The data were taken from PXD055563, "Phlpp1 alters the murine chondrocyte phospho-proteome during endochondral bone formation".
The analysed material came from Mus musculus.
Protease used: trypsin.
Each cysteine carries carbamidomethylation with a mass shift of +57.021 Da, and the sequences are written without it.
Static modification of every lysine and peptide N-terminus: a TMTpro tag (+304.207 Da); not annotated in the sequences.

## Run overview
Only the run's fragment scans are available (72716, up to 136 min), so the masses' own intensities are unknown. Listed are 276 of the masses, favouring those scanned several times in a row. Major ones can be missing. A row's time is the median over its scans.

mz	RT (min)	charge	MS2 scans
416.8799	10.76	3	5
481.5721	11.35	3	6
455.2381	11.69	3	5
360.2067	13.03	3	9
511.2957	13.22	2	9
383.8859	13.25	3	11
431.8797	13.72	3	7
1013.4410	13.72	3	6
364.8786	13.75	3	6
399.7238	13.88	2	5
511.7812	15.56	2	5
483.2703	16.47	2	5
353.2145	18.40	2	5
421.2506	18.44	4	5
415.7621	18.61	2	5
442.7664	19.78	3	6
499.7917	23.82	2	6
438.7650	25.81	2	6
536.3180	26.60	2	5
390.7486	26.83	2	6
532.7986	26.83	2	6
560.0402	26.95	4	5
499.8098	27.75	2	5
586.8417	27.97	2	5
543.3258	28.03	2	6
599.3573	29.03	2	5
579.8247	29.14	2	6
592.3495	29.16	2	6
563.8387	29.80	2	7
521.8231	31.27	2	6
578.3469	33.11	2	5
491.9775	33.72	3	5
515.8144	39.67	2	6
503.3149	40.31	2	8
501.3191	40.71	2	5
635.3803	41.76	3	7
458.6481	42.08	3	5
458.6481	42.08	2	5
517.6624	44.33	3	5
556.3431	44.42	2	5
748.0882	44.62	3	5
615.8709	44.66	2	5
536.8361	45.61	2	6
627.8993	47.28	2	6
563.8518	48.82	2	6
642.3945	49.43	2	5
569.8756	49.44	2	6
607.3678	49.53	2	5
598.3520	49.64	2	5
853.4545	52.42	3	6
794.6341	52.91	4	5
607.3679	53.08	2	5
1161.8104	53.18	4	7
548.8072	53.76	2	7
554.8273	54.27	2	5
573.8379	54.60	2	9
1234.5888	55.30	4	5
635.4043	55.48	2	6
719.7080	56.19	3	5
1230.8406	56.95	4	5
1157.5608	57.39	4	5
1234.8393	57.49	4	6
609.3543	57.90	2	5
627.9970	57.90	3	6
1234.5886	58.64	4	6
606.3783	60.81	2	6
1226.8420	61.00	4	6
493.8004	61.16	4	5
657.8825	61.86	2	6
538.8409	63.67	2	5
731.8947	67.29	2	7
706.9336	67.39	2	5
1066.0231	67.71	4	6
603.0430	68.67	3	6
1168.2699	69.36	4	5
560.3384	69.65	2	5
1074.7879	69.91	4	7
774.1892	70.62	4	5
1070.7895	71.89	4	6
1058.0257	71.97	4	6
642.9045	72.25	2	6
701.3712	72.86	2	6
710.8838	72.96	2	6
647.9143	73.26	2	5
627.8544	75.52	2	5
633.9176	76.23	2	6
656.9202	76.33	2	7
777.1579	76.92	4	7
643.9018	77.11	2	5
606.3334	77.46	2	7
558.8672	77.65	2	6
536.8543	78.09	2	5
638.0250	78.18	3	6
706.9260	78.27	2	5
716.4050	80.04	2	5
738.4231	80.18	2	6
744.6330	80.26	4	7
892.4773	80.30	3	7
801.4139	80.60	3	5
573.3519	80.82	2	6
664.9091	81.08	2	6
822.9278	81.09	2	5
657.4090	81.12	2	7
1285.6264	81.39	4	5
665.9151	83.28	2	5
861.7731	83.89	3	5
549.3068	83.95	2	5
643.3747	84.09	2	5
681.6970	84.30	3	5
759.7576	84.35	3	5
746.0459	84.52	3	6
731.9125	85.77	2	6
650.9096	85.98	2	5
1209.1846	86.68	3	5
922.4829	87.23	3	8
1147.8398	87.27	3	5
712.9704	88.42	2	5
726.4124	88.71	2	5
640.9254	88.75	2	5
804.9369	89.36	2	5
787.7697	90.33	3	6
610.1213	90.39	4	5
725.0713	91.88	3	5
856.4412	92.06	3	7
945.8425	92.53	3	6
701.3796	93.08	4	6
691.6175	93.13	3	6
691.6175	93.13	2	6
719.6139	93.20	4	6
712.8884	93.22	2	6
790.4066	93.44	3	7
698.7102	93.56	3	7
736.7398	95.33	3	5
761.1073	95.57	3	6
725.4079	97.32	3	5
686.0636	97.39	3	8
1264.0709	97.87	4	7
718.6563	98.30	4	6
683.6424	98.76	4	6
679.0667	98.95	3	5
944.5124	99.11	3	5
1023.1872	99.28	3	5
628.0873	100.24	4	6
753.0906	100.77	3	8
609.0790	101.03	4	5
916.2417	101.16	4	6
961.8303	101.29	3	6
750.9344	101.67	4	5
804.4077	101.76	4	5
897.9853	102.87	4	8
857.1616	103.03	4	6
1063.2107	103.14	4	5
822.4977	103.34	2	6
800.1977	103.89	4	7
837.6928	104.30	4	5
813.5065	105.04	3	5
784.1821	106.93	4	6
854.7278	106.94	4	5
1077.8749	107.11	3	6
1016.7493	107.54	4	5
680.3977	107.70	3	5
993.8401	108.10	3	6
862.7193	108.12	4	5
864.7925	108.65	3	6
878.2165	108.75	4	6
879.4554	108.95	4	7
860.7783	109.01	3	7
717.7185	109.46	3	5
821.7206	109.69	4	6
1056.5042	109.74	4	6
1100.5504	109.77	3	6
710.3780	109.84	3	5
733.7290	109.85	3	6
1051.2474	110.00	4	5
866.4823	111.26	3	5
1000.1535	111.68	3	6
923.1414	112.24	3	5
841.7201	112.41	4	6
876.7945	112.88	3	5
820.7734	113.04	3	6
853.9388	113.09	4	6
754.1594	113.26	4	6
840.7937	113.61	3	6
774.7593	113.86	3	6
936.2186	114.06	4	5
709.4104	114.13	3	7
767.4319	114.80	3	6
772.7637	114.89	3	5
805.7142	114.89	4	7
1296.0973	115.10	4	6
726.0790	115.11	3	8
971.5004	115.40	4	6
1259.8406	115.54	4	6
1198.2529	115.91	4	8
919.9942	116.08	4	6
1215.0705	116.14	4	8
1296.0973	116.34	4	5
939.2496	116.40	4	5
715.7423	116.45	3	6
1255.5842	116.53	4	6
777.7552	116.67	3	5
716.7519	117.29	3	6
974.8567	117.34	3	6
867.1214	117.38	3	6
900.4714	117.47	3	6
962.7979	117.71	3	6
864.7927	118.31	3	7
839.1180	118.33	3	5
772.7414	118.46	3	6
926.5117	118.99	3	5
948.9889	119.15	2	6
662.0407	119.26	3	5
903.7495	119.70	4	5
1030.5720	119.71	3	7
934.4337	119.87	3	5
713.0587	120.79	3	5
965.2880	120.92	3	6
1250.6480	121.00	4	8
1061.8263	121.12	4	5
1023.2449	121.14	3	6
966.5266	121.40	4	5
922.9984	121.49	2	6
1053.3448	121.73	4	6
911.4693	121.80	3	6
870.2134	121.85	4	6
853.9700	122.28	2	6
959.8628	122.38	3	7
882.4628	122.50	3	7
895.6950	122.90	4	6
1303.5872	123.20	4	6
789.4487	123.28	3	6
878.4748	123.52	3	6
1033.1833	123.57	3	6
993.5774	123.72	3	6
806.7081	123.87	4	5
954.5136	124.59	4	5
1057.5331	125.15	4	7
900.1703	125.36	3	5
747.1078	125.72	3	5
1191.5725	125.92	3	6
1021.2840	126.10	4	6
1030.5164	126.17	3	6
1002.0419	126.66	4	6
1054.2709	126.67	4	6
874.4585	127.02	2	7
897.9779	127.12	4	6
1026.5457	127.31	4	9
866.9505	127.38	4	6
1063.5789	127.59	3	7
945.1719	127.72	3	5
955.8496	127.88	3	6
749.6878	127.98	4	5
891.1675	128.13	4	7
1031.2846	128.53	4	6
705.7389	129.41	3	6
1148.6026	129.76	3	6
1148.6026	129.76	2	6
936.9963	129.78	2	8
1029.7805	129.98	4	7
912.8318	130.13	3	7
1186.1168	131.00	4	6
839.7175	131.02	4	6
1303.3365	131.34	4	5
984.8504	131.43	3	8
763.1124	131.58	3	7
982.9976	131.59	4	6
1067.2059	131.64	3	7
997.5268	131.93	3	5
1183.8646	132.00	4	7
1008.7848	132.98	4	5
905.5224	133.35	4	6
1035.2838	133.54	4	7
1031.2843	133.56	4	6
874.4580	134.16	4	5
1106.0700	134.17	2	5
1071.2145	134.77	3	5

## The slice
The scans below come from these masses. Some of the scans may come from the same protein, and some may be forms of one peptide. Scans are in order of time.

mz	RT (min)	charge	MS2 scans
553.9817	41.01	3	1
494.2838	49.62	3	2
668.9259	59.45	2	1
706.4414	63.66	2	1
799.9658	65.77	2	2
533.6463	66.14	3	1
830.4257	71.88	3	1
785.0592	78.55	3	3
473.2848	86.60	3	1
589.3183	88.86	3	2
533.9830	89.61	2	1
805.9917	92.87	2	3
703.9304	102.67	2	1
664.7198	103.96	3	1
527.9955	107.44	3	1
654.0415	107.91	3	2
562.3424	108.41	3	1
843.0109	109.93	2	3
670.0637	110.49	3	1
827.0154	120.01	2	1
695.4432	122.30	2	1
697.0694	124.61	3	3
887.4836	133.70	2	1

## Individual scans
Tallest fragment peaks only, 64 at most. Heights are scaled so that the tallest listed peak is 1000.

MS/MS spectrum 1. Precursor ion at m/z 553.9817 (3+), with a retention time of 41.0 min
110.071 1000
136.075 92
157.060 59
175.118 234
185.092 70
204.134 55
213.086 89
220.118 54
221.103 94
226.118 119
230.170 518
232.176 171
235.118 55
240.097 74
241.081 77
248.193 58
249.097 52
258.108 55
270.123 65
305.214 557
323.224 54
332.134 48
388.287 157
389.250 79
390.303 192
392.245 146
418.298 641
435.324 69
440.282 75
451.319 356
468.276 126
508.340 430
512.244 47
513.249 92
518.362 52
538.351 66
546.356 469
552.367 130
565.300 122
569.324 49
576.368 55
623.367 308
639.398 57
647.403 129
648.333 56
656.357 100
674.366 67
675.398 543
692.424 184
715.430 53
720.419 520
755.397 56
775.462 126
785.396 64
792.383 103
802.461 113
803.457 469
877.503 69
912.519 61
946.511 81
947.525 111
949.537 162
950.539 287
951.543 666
Putative peptide: LQEQHPDGK [0.99]
Protein: Methionine synthase reductase (Mtrr, Q8C1A3)
Fragment ions: 110.071 -> imm(H); 185.092 -> PD-28 internal; 213.086 -> PD internal; 235.118 -> HP internal; 240.097 -> QE-18 internal; 258.108 -> QE internal; 305.214 -> tag ion; 390.303 -> a1; 418.298 -> b1; 451.319 -> y1; 508.340 -> y2; 518.362 -> a2; 546.356 -> b2; 623.367 -> y3; 647.403 -> a3; 675.398 -> b3; 720.419 -> y4; 775.462 -> a4; 803.457 -> b4

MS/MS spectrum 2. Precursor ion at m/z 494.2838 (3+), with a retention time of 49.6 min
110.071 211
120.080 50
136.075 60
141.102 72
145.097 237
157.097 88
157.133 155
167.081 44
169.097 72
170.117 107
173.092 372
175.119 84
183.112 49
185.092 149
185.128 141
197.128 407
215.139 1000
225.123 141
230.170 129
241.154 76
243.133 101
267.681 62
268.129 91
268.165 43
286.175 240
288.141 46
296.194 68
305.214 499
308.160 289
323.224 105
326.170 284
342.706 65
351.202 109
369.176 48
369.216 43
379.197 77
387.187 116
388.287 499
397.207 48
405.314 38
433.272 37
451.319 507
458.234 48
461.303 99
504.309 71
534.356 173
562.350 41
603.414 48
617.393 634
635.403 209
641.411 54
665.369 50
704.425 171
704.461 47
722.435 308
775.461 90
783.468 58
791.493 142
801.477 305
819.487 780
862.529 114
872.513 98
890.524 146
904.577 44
Putative peptide: no reliable match

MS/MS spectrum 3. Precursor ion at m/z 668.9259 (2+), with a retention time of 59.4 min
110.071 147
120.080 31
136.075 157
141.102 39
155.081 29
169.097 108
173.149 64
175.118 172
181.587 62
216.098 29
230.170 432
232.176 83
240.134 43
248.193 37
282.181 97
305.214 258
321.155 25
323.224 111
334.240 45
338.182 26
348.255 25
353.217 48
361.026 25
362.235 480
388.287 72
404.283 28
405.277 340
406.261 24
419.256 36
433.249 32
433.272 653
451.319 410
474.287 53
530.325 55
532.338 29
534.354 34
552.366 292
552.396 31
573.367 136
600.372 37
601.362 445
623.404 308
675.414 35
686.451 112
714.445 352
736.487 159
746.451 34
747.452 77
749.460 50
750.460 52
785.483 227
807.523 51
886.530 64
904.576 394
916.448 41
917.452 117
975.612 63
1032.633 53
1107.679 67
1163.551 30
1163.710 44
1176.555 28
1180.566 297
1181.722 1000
Putative peptide: GAPALATK [0.99]
Protein: Piezo-type mechanosensitive ion channel component 1 (Piezo1, E2JF22)
Fragment ions: 141.102 -> AP-28 internal; 169.097 -> AP internal; 240.134 -> APA internal; 282.181 -> PAL internal; 305.214 -> tag ion; 334.240 -> a1; 353.217 -> APAL internal; 362.235 -> b1; 405.277 -> a2; 433.272 -> b2; 451.319 -> y1; 530.325 -> b3; 534.354 -> y2-18; 552.366 -> y2; 573.367 -> a4; 601.362 -> b4; 623.404 -> y3; 686.451 -> a5; 714.445 -> b5; 736.487 -> y4; 785.483 -> b6; 807.523 -> y5; 886.530 -> b7; 904.576 -> y6; 975.612 -> y7

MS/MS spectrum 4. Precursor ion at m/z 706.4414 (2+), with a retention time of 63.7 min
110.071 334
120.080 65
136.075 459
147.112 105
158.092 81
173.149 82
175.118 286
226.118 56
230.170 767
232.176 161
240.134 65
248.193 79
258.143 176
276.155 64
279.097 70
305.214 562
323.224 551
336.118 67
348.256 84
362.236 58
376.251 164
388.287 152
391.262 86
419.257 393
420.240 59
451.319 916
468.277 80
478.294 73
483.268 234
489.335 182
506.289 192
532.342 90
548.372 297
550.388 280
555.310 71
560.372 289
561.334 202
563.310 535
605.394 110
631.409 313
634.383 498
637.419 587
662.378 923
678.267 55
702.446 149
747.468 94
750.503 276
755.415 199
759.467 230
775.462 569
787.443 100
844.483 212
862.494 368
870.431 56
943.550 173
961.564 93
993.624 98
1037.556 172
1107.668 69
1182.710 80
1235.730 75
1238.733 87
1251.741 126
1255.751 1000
Putative peptide: NSGVISVK [0.99]
Protein: Copine-3 (Cpne3, Q8BT60)
Fragment ions: 305.214 -> tag ion; 391.262 -> a1; 419.257 -> b1; 451.319 -> y1; 478.294 -> a2; 506.289 -> b2; 550.388 -> y2; 563.310 -> b3; 634.383 -> a4; 637.419 -> y3; 662.378 -> b4; 747.468 -> a5; 750.503 -> y4; 775.462 -> b5; 844.483 -> b6-18; 862.494 -> b6; 943.550 -> b7-18; 961.564 -> b7; 993.624 -> y7

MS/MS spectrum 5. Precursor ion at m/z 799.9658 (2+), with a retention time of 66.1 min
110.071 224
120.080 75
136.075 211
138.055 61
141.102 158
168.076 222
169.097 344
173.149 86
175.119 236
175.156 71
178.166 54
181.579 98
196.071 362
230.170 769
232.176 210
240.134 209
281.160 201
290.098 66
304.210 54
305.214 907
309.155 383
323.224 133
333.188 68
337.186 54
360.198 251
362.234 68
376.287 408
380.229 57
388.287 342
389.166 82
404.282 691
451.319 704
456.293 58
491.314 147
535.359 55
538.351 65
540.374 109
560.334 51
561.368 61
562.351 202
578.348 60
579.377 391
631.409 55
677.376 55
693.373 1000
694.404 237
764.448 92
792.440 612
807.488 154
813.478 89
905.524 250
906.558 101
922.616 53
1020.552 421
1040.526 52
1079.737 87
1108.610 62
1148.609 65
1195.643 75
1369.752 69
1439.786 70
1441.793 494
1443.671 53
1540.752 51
Putative peptide: VSSDVIDQK [0.99]
Protein: Eukaryotic translation initiation factor 3 subunit L (Eif3l, Q8QZY1)
Fragment ions: 290.098 -> SSD internal; 305.214 -> tag ion; 376.287 -> a1; 389.166 -> SSDV internal; 404.282 -> b1; 451.319 -> y1; 491.314 -> b2; 560.334 -> b3-18; 561.368 -> y2-18; 562.351 -> y2-17; 578.348 -> b3; 579.377 -> y2; 677.376 -> y3-17; 693.373 -> b4; 694.404 -> y3; 764.448 -> a5; 792.440 -> b5; 807.488 -> y4; 905.524 -> b6; 906.558 -> y5; 1020.552 -> b7; 1108.610 -> y7; 1148.609 -> b8; 1195.643 -> y8

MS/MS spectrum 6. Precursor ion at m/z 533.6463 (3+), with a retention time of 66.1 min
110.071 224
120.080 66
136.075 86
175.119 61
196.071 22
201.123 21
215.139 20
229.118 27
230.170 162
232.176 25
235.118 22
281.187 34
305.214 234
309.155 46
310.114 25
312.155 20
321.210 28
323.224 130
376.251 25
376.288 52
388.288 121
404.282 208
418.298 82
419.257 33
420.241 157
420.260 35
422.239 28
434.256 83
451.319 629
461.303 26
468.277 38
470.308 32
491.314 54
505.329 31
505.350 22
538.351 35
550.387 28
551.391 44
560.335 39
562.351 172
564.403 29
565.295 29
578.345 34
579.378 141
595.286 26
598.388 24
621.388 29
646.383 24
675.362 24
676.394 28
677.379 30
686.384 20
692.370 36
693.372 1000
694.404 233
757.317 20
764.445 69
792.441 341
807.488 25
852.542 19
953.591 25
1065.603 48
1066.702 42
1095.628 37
The same neutral mass as scan 5, in a different charge state and at about the same time. The peaks in common include that scan's b2, b3, b4, b5, y1, y2, y3 and y4.
Putative peptide: VSSDVIDQK [0.99]
Protein: Eukaryotic translation initiation factor 3 subunit L (Eif3l, Q8QZY1)
Fragment ions: 201.123 -> ID-28 internal; 229.118 -> ID internal; 305.214 -> tag ion; 376.288 -> a1; 404.282 -> b1; 451.319 -> y1; 491.314 -> b2; 560.335 -> b3-18; 562.351 -> y2-17; 578.345 -> b3; 579.378 -> y2; 675.362 -> b4-18; 676.394 -> y3-18; 677.379 -> y3-17; 693.372 -> b4; 694.404 -> y3; 764.445 -> a5; 792.441 -> b5; 807.488 -> y4

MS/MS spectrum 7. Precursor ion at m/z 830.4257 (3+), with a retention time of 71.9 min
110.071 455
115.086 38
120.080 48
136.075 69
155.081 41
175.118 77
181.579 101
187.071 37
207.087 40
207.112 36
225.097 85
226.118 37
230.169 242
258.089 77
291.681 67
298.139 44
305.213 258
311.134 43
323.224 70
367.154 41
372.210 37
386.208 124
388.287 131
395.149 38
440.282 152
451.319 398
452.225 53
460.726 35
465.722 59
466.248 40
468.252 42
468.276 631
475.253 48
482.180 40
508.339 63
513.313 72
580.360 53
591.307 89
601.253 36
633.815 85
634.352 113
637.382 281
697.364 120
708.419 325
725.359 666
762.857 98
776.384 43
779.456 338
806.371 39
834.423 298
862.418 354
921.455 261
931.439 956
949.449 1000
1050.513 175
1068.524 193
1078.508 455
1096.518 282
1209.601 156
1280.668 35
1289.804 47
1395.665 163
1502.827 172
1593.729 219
Putative peptide: YPCHSFIGEESVAAGEK [0.99]
Protein: Inositol monophosphatase 1 (Impa1, O55023)
Fragment ions: 110.071 -> imm(H); 120.080 -> imm(F); 136.075 -> imm(Y); 187.071 -> GE internal; 207.087 -> HS-18 internal; 225.097 -> HS internal; 258.089 -> PC internal; 305.213 -> tag ion; 395.149 -> PCH internal; 440.282 -> a1; 451.319 -> y1; 468.276 -> b1; 482.180 -> PCHS internal; 580.360 -> y2; 633.815 -> b8^2; 637.382 -> y3; 697.364 -> a3; 708.419 -> y4; 725.359 -> b3; 762.857 -> b10^2; 779.456 -> y5; 806.371 -> b11^2; 834.423 -> a4; 862.418 -> b4; 921.455 -> a5; 931.439 -> b5-18; 949.449 -> b5; 1068.524 -> a6; 1078.508 -> b6-18; 1096.518 -> b6; 1209.601 -> b7; 1280.668 -> y10; 1395.665 -> b9; 1593.729 -> b11-18

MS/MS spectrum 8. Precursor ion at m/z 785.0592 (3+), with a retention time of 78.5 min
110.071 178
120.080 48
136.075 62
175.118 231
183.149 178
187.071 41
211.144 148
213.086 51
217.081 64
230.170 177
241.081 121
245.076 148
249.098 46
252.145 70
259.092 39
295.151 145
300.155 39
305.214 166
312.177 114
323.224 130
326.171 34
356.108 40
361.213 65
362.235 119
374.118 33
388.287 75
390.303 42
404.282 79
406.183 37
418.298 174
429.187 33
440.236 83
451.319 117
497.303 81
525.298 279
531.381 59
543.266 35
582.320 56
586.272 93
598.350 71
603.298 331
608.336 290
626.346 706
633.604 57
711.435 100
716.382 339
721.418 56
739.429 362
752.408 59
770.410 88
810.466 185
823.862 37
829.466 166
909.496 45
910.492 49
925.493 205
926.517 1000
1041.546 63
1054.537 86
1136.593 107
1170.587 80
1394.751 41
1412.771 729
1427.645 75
Putative peptide: GYTLADEEEDPLIYQHR [0.99]
Protein: Serine/threonine-protein kinase mTOR (Mtor, Q9JLN9)
Fragment ions: 110.071 -> imm(H); 136.075 -> imm(Y); 175.118 -> y1; 183.149 -> PL-28 internal; 187.071 -> AD internal; 211.144 -> PL internal; 213.086 -> DP internal; 217.081 -> DE-28 internal; 241.081 -> EE-18 internal; 245.076 -> DE internal; 259.092 -> EE internal; 295.151 -> y2-17; 300.155 -> LAD internal; 305.214 -> tag ion; 312.177 -> y2; 326.171 -> DPL internal; 356.108 -> DEE-18 internal; 362.235 -> b1; 374.118 -> DEE internal; 429.187 -> YQH internal; 440.236 -> y3; 497.303 -> a2; 525.298 -> b2; 586.272 -> y4-17; 598.350 -> a3; 603.298 -> y4; 608.336 -> b3-18; 626.346 -> b3; 711.435 -> a4; 716.382 -> y5; 721.418 -> b4-18; 739.429 -> b4; 752.408 -> PLIYQH internal; 810.466 -> b5; 829.466 -> y6; 909.496 -> y7-17; 910.492 -> y7-17 M+1; 925.493 -> b6; 926.517 -> y7; 1041.546 -> y8; 1054.537 -> b7; 1170.587 -> y9; 1427.645 -> b10

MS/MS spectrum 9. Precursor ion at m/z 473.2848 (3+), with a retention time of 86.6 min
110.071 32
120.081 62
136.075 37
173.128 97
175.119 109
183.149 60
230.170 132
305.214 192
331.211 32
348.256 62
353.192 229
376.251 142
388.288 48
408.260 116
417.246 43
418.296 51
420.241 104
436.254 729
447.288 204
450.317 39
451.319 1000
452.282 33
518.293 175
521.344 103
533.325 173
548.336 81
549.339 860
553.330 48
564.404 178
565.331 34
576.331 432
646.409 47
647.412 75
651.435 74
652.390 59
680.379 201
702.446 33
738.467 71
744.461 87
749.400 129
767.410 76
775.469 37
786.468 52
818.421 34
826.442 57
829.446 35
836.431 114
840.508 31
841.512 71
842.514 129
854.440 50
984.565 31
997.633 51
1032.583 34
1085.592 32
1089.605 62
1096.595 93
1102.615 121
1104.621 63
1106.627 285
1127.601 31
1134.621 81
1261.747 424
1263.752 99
Putative peptide: MLMSSIK [0.99]
Protein: Inositol monophosphatase 1 (Impa1, O55023)
Fragment ions: 305.214 -> tag ion; 408.260 -> a1; 436.254 -> b1; 451.319 -> y1; 521.344 -> a2; 549.339 -> b2; 564.404 -> y2; 651.435 -> y3; 652.390 -> a3; 680.379 -> b3; 738.467 -> y4; 749.400 -> b4-18; 767.410 -> b4; 836.431 -> b5-18; 854.440 -> b5

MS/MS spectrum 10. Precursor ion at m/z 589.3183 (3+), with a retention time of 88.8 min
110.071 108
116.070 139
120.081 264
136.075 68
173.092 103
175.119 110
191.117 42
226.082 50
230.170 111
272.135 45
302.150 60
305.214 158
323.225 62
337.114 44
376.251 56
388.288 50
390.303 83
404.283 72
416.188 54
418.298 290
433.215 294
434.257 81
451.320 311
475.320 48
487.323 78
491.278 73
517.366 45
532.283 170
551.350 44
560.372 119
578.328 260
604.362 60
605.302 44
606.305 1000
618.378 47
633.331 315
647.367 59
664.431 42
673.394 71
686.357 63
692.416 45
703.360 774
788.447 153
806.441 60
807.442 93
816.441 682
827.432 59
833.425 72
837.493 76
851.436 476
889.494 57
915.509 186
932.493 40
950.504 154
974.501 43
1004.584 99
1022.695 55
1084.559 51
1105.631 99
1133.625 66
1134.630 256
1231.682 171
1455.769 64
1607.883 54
Putative peptide: EGDPLVFATVGSNR [0.99]
Protein: Polycomb protein EED (Eed, Q921E6)
Fragment ions: 120.081 -> imm(F); 173.092 -> AT internal; 175.119 -> y1; 272.135 -> y2-17; 305.214 -> tag ion; 416.188 -> y4-17; 433.215 -> y4; 434.257 -> b1; 491.278 -> b2; 532.283 -> y5; 606.305 -> b3; 633.331 -> y6; 686.357 -> y7-18; 703.360 -> b4; 788.447 -> a5; 816.441 -> b5; 833.425 -> y8-18; 851.436 -> y8; 915.509 -> b6; 932.493 -> y9-18; 950.504 -> y9; 1133.625 -> b8

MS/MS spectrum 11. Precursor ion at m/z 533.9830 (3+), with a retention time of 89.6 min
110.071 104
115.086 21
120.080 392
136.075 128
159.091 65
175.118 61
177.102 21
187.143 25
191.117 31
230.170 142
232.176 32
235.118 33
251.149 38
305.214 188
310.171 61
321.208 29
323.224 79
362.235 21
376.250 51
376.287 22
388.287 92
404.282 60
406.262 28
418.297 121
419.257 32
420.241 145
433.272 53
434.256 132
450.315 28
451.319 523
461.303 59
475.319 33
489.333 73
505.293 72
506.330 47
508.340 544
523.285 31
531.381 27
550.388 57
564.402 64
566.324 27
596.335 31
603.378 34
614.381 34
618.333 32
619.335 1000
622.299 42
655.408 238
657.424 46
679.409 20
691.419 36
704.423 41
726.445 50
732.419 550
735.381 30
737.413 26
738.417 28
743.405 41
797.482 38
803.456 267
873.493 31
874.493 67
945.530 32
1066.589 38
Putative peptide: EANLAAAFGK [0.99]
Protein: Dihydrolipoyl dehydrogenase, mitochondrial (Dld, O08749)
Fragment ions: 120.080 -> imm(F); 305.214 -> tag ion; 406.262 -> a1; 434.256 -> b1; 451.319 -> y1; 505.293 -> b2; 508.340 -> y2; 619.335 -> b3; 655.408 -> y3; 704.423 -> a4; 726.445 -> y4; 732.419 -> b4; 797.482 -> y5; 803.456 -> b5; 874.493 -> b6; 945.530 -> b7

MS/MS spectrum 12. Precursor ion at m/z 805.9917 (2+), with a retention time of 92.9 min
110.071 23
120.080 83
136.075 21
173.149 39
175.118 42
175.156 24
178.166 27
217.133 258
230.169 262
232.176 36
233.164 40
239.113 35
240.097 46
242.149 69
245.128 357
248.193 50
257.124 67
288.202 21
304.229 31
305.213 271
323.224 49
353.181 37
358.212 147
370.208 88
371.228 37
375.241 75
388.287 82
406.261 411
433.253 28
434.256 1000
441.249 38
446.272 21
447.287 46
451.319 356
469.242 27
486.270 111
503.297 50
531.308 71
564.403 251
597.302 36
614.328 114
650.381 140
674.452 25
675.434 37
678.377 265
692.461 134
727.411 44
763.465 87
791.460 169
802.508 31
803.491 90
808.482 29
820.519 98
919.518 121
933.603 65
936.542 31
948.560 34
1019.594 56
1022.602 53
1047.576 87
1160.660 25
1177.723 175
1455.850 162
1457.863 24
Putative peptide: EPFLQQLK [0.99]
Protein: Eukaryotic translation initiation factor 3 subunit L (Eif3l, Q8QZY1)
Fragment ions: 120.080 -> imm(F); 217.133 -> PF-28 internal; 242.149 -> LQ internal; 245.128 -> PF internal; 257.124 -> QQ internal; 305.213 -> tag ion; 358.212 -> PFL internal; 370.208 -> LQQ internal; 406.261 -> a1; 434.256 -> b1; 451.319 -> y1; 486.270 -> PFLQ internal; 531.308 -> b2; 564.403 -> y2; 614.328 -> PFLQQ internal; 650.381 -> a3; 674.452 -> y3-18; 675.434 -> y3-17; 678.377 -> b3; 692.461 -> y3; 727.411 -> PFLQQL internal; 763.465 -> a4; 791.460 -> b4; 802.508 -> y4-18; 803.491 -> y4-17; 820.519 -> y4; 919.518 -> b5; 933.603 -> y5; 1047.576 -> b6; 1160.660 -> b7; 1177.723 -> y7

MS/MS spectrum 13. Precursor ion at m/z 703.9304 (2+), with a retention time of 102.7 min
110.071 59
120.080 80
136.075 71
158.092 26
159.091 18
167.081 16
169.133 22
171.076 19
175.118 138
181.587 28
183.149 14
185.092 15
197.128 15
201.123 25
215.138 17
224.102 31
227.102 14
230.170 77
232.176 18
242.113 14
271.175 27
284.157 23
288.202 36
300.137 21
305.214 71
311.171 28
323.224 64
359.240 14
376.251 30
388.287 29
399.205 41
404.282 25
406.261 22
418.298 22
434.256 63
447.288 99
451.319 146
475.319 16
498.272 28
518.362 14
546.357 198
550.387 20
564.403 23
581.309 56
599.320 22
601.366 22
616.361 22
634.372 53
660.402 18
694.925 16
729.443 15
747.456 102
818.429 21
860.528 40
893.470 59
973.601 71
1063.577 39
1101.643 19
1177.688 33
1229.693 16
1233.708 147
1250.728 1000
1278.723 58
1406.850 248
Putative peptide: EISIITSALR [0.99]
Protein: Integrator complex subunit 10 (Ints10, Q8K2A7)
Fragment ions: 158.092 -> y1-17; 175.118 -> y1; 271.175 -> y2-17; 288.202 -> y2; 305.214 -> tag ion; 359.240 -> y3; 406.261 -> a1; 434.256 -> b1; 616.361 -> b3-18; 634.372 -> b3; 660.402 -> y6; 694.925 -> p-18^2; 729.443 -> b4-18; 747.456 -> b4; 973.601 -> y9; 1101.643 -> b8-18; 1406.850 -> p

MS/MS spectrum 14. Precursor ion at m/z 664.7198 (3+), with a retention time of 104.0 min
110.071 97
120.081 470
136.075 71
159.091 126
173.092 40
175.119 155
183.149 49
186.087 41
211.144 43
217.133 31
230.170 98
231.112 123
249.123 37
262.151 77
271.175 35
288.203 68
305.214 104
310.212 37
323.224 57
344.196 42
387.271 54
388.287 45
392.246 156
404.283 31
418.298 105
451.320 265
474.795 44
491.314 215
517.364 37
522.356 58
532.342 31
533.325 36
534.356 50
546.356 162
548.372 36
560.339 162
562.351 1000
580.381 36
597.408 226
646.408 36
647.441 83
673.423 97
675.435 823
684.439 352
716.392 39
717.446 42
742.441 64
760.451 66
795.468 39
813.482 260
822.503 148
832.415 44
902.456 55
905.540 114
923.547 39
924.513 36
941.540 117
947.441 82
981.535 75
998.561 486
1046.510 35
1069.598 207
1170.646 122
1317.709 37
Putative peptide: SVAIFTAGQESPIVLR [0.99]
Protein: E3 ubiquitin-protein ligase UBR5 (Ubr5, Q80TP3)
Fragment ions: 120.081 -> imm(F); 173.092 -> TA internal; 175.119 -> y1; 183.149 -> PI-28 internal; 186.087 -> GQ internal; 211.144 -> PI internal; 231.112 -> FT-18 internal; 249.123 -> FT internal; 271.175 -> y2-17; 288.203 -> y2; 305.214 -> tag ion; 310.212 -> PIV internal; 387.271 -> y3; 392.246 -> b1; 491.314 -> b2; 534.356 -> a3; 562.351 -> b3; 580.381 -> y5-17; 597.408 -> y5; 647.441 -> a4; 675.435 -> b4; 684.439 -> y6; 795.468 -> y7-18; 813.482 -> y7; 822.503 -> b5; 905.540 -> b6-18; 923.547 -> b6; 924.513 -> y8-17; 941.540 -> y8; 981.535 -> y9-17; 998.561 -> y9; 1069.598 -> y10; 1170.646 -> y11; 1317.709 -> y12

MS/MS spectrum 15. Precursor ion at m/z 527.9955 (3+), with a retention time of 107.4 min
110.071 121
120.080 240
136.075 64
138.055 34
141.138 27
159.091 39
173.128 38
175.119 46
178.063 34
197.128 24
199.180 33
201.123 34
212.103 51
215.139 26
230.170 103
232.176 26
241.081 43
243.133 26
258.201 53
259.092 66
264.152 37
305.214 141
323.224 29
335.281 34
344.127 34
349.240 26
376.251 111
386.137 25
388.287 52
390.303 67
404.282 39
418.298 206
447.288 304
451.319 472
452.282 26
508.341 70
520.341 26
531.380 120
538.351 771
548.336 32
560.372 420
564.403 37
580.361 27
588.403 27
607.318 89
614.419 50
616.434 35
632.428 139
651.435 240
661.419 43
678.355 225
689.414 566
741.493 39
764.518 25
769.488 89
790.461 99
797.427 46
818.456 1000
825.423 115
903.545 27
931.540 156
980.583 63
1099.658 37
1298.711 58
Putative peptide: AALQ(deam)ELLSK [0.99]
Protein: Small ribosomal subunit protein eS25 (Rps25, P62852)
Fragment ions: 173.128 -> LS-28 internal; 201.123 -> LS internal; 215.139 -> LQ(deam)-28 internal; 241.081 -> Q(deam)E-18 internal; 243.133 -> LQ(deam) internal; 259.092 -> Q(deam)E internal; 305.214 -> tag ion; 376.251 -> b1; 447.288 -> b2; 451.319 -> y1; 520.341 -> y2-18; 538.351 -> y2; 560.372 -> b3; 651.435 -> y3; 661.419 -> a4; 689.414 -> b4; 764.518 -> y4; 790.461 -> a5; 818.456 -> b5; 903.545 -> a6; 931.540 -> b6

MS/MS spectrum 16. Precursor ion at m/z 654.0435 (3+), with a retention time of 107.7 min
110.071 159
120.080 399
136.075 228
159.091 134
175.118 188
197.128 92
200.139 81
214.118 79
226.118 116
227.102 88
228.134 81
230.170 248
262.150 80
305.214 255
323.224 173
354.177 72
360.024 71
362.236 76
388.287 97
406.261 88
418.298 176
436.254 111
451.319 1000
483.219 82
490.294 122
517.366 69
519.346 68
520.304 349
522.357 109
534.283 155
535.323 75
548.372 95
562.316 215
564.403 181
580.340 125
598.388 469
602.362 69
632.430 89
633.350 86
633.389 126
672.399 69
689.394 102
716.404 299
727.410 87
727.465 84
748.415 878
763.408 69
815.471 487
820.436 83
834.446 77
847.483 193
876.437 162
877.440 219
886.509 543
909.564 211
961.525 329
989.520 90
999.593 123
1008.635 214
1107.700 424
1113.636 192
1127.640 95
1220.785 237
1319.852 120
Putative peptide: TNLDVNLAVNNLLSR [0.99]
Protein: E3 ubiquitin-protein ligase UBR5 (Ubr5, Q80TP3)
Fragment ions: 175.118 -> y1; 262.150 -> y2; 305.214 -> tag ion; 406.261 -> b1; 520.304 -> b2; 602.362 -> y5; 633.389 -> b3; 716.404 -> y6; 748.415 -> b4; 815.471 -> y7; 847.483 -> b5; 886.509 -> y8; 961.525 -> b6; 999.593 -> y9; 1113.636 -> y10; 1127.640 -> b8-18
Looks chimeric with: GAEADQIIEYLK (3+, m/z 653.37): 451.319 -> y1; 562.316 -> b3; 564.403 -> y2; 633.350 -> b4; 727.465 -> y3; 876.437 -> b6; 989.520 -> b7

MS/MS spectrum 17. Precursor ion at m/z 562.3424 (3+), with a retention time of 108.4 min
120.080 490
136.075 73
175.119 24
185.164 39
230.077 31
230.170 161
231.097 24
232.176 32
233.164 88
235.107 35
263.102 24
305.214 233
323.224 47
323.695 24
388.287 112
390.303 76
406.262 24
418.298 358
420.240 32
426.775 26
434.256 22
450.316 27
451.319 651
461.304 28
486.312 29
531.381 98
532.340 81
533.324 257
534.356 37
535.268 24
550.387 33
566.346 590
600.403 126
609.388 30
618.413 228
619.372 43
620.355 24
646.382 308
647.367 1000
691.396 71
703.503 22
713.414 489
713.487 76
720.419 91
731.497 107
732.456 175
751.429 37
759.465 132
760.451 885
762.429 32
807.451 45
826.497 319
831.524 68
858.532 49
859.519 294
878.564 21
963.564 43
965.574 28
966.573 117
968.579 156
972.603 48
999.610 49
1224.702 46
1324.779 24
Putative peptide: LN(deam)NLVLFDK [0.55]; alternatively LNN(deam)LVLFDK [0.40]
These differ only in where the modification sits.
Protein: Small ribosomal subunit protein eS25 (Rps25, P62852)
Fragment ions, assuming the first: 120.080 -> imm(F); 230.077 -> N(deam)N internal; 235.107 -> FD-28 internal; 263.102 -> FD internal; 305.214 -> tag ion; 390.303 -> a1; 418.298 -> b1; 451.319 -> y1; 533.324 -> b2; 566.346 -> y2; 619.372 -> a3; 647.367 -> b3; 713.414 -> y3; 732.456 -> a4; 760.451 -> b4; 826.497 -> y4; 831.524 -> a5; 859.519 -> b5; 972.603 -> b6

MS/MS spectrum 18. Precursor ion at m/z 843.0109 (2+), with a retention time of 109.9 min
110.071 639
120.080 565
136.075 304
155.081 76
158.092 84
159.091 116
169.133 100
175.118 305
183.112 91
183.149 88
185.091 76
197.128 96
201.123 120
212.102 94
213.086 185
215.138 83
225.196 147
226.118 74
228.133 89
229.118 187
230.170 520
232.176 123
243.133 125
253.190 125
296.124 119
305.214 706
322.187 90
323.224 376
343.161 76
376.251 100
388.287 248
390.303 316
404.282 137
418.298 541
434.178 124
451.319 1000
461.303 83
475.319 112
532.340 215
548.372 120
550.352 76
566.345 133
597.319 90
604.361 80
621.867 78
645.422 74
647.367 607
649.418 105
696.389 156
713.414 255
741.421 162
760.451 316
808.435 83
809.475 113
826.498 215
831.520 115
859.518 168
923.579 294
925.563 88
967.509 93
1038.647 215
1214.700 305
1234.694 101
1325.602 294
Putative peptide: LNN(deam)LVLFDK [0.99]
Protein: Small ribosomal subunit protein eS25 (Rps25, P62852)
Fragment ions: 120.080 -> imm(F); 305.214 -> tag ion; 343.161 -> NN(deam)L internal; 390.303 -> a1; 418.298 -> b1; 451.319 -> y1; 532.340 -> b2; 566.345 -> y2; 647.367 -> b3; 696.389 -> y3-17; 713.414 -> y3; 760.451 -> b4; 809.475 -> y4-17; 826.498 -> y4; 831.520 -> a5; 859.518 -> b5; 925.563 -> y5; 1038.647 -> y6; 1234.694 -> b8

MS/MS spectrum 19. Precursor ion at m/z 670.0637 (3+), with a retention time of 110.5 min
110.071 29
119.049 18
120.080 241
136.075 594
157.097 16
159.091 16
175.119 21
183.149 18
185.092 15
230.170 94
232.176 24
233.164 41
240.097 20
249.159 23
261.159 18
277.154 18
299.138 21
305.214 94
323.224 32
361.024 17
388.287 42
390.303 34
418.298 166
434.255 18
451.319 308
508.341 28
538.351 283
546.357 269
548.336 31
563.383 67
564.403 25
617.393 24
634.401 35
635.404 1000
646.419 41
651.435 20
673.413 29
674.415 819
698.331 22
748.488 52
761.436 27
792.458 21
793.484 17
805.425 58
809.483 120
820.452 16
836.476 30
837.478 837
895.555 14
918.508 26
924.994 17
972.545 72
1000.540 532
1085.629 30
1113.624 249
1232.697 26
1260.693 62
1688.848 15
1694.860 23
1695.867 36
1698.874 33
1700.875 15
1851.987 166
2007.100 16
Putative peptide: LQQYYLFIPSK [0.99]
Protein: Probable ATP-dependent RNA helicase DDX47 (Ddx47, Q9CWX9)
Fragment ions: 120.080 -> imm(F); 136.075 -> imm(Y); 157.097 -> PS-28 internal; 185.092 -> PS internal; 233.164 -> LF-28 internal; 249.159 -> YL-28 internal; 261.159 -> LF internal; 277.154 -> YL internal; 305.214 -> tag ion; 390.303 -> a1; 418.298 -> b1; 451.319 -> y1; 538.351 -> y2; 546.357 -> b2; 617.393 -> y3-18; 635.404 -> y3; 646.419 -> a3; 674.415 -> b3; 748.488 -> y4; 809.483 -> a4; 820.452 -> b4-17; 837.478 -> b4; 895.555 -> y5; 972.545 -> a5; 1000.540 -> b5; 1085.629 -> a6; 1113.624 -> b6; 1232.697 -> a7; 1260.693 -> b7

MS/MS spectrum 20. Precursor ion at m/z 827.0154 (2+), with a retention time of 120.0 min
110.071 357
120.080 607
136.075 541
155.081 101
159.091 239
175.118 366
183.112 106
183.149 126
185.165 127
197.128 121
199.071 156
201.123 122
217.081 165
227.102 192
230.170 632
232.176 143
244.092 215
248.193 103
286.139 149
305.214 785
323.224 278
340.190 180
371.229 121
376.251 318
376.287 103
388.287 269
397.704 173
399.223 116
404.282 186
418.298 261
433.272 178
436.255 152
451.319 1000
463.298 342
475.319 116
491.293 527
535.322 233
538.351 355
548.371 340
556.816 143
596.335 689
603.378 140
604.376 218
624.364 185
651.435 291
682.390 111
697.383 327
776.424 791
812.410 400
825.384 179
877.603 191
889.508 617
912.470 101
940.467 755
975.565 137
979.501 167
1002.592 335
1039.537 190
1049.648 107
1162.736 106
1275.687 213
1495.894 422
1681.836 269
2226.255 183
Putative peptide: WLGDLILSK [0.99]
Protein: Polycomb protein EED (Eed, Q921E6)
Fragment ions: 159.091 -> imm(W); 286.139 -> LGD internal; 305.214 -> tag ion; 399.223 -> LGDL internal; 451.319 -> y1; 463.298 -> a1; 491.293 -> b1; 538.351 -> y2; 604.376 -> b2; 651.435 -> y3; 776.424 -> b4; 877.603 -> y5; 889.508 -> b5; 1002.592 -> b6; 1049.648 -> y7; 1162.736 -> y8

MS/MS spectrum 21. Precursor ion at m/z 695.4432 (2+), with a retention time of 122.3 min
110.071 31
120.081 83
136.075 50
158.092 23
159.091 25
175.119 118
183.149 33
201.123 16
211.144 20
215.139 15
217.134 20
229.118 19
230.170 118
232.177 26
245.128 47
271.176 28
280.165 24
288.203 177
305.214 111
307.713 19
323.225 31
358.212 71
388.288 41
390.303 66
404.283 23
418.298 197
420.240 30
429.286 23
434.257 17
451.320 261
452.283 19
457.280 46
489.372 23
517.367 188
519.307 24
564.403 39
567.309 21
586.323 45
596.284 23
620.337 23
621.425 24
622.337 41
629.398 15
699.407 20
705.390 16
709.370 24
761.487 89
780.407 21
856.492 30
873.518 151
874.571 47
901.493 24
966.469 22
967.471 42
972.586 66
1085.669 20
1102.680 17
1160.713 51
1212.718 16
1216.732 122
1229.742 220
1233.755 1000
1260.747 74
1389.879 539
Putative peptide: LVPFLVELR [0.99]
Protein: Piezo-type mechanosensitive ion channel component 1 (Piezo1, E2JF22)
Fragment ions: 120.081 -> imm(F); 158.092 -> y1-17; 175.119 -> y1; 271.176 -> y2-17; 288.203 -> y2; 305.214 -> tag ion; 358.212 -> PFL internal; 390.303 -> a1; 418.298 -> b1; 457.280 -> VPFL internal; 489.372 -> a2; 517.367 -> b2; 586.323 -> PFLVE internal; 629.398 -> y5; 699.407 -> PFLVEL internal; 761.487 -> b4; 856.492 -> y7-17; 873.518 -> y7; 874.571 -> b5; 972.586 -> y8; 1102.680 -> b7; 1389.879 -> p

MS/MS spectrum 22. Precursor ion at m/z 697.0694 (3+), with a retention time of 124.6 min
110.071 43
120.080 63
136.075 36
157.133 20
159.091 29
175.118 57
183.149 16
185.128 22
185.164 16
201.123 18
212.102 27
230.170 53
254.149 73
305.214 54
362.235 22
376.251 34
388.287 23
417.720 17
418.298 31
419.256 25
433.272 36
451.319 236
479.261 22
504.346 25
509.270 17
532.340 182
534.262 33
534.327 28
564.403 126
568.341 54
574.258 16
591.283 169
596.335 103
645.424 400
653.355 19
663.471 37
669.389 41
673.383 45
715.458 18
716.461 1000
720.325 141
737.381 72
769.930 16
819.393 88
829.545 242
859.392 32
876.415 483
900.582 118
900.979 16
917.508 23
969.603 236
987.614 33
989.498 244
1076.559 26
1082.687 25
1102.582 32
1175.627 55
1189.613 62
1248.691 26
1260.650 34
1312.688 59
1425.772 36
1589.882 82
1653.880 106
Putative peptide: GGILAIASLIGVEGGNSTR [0.99]
Protein: Serine/threonine-protein kinase mTOR (Mtor, Q9JLN9)
Fragment ions: 157.133 -> LA-28 internal; 175.118 -> y1; 185.128 -> LA internal; 201.123 -> SL internal; 305.214 -> tag ion; 362.235 -> b1; 419.256 -> b2; 504.346 -> a3; 532.340 -> b3; 534.262 -> y5; 574.258 -> y6-17; 591.283 -> y6; 645.424 -> b4; 716.461 -> b5; 720.325 -> y7; 819.393 -> y8; 829.545 -> b6; 859.392 -> y9-17; 876.415 -> y9; 900.582 -> b7; 969.603 -> b8-18; 987.614 -> b8; 989.498 -> y10; 1082.687 -> b9-18; 1102.582 -> y11; 1189.613 -> y12; 1260.650 -> y13
Looks chimeric with: GM(ox)LDPLEVHLLDFPNIVIK (4+, m/z 697.65): 451.319 -> y1; 509.270 -> b2; 564.403 -> y2; 663.471 -> y3; 737.381 -> b4; 1076.559 -> b7; 1175.627 -> b8; 1312.688 -> b9; 1425.772 -> b10; 1653.880 -> b12

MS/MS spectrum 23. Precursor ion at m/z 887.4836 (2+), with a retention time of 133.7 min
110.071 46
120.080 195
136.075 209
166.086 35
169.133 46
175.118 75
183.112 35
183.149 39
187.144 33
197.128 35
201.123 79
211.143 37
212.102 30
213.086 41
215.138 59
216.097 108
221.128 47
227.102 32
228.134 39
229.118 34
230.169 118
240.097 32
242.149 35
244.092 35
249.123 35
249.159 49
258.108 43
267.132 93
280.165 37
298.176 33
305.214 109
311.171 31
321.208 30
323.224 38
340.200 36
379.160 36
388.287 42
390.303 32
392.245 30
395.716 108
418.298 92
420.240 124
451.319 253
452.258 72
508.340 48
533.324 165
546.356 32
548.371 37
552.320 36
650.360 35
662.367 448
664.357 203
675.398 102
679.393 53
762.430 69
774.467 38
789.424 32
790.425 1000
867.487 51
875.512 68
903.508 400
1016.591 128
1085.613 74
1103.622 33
Putative peptide: DLEQILSQYITF [0.99]
Protein: Uridine-cytidine kinase 2 (Uck2, Q99PM9)
Fragment ions: 120.080 -> imm(F); 136.075 -> imm(Y); 166.086 -> y1; 183.112 -> LS-18 internal; 187.144 -> IT-28 internal; 197.128 -> IT-18 internal; 201.123 -> LS internal; 215.138 -> IT internal; 216.097 -> SQ internal; 240.097 -> EQ-18 internal; 242.149 -> QI internal; 249.123 -> y2-18; 258.108 -> EQ internal; 267.132 -> y2; 305.214 -> tag ion; 379.160 -> SQY internal; 392.245 -> a1; 420.240 -> b1; 533.324 -> b2; 662.367 -> b3; 762.430 -> a4; 790.425 -> b4; 875.512 -> a5; 903.508 -> b5; 1016.591 -> b6; 1085.613 -> b7-18; 1103.622 -> b7

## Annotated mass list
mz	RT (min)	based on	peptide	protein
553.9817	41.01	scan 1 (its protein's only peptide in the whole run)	LQEQHPDGK	Mtrr (rests on one peptide)
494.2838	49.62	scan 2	no label	-
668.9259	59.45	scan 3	GAPALATK	Piezo1
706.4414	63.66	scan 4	NSGVISVK	Cpne3
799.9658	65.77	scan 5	VSSDVIDQK	Eif3l
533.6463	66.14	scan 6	VSSDVIDQK	Eif3l
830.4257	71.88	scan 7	YPCHSFIGEESVAAGEK	Impa1
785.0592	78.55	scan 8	GYTLADEEEDPLIYQHR	Mtor
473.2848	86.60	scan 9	MLMSSIK	Impa1
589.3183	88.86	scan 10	EGDPLVFATVGSNR	Eed
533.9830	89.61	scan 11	EANLAAAFGK	Dld
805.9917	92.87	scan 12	EPFLQQLK	Eif3l
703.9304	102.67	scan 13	EISIITSALR	Ints10
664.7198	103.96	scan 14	SVAIFTAGQESPIVLR	Ubr5
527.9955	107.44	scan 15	AALQ(deam)ELLSK	Rps25
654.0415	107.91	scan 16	TNLDVNLAVNNLLSR	Ubr5
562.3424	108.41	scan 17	LN(deam)NLVLFDK (site uncertain)	Rps25
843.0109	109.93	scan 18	LNN(deam)LVLFDK	Rps25
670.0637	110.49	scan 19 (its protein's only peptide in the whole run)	LQQYYLFIPSK	Ddx47 (rests on one peptide)
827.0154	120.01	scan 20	WLGDLILSK	Eed
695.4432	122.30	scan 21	LVPFLVELR	Piezo1
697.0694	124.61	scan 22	GGILAIASLIGVEGGNSTR	Mtor
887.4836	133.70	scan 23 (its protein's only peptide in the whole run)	DLEQILSQYITF	Uck2 (rests on one peptide)

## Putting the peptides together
- Scans 3 and 21: 2 peptides of Piezo-type mechanosensitive ion channel component 1 (Piezo1, E2JF22). These scans cover residues 179-186 and 2127-2135 of its 2547 residues.
- Scans 5, 6 and 12: 2 peptides of Eukaryotic translation initiation factor 3 subunit L (Eif3l, Q8QZY1). These scans cover residues 79-87 and 438-445 of its 564 residues.
- Scans 7 and 9: 2 peptides of Inositol monophosphatase 1 (Impa1, O55023). These scans cover residues 53-59 and 62-78 of its 277 residues.
- Scans 8 and 22: 2 peptides of Serine/threonine-protein kinase mTOR (Mtor, Q9JLN9). These scans cover residues 85-103 and 1219-1235 of its 2549 residues.
- Scans 10 and 20: 2 peptides of Polycomb protein EED (Eed, Q921E6). These scans cover residues 107-120 and 314-322 of its 441 residues.
- Scans 14 and 16: 2 peptides of E3 ubiquitin-protein ligase UBR5 (Ubr5, Q80TP3). These scans cover residues 212-226 and 792-807 of its 2792 residues.
- Scans 15, 17 and 18: 2 peptides of Small ribosomal subunit protein eS25 (Rps25, P62852). These scans cover residues 44-52 and 86-94 of its 125 residues.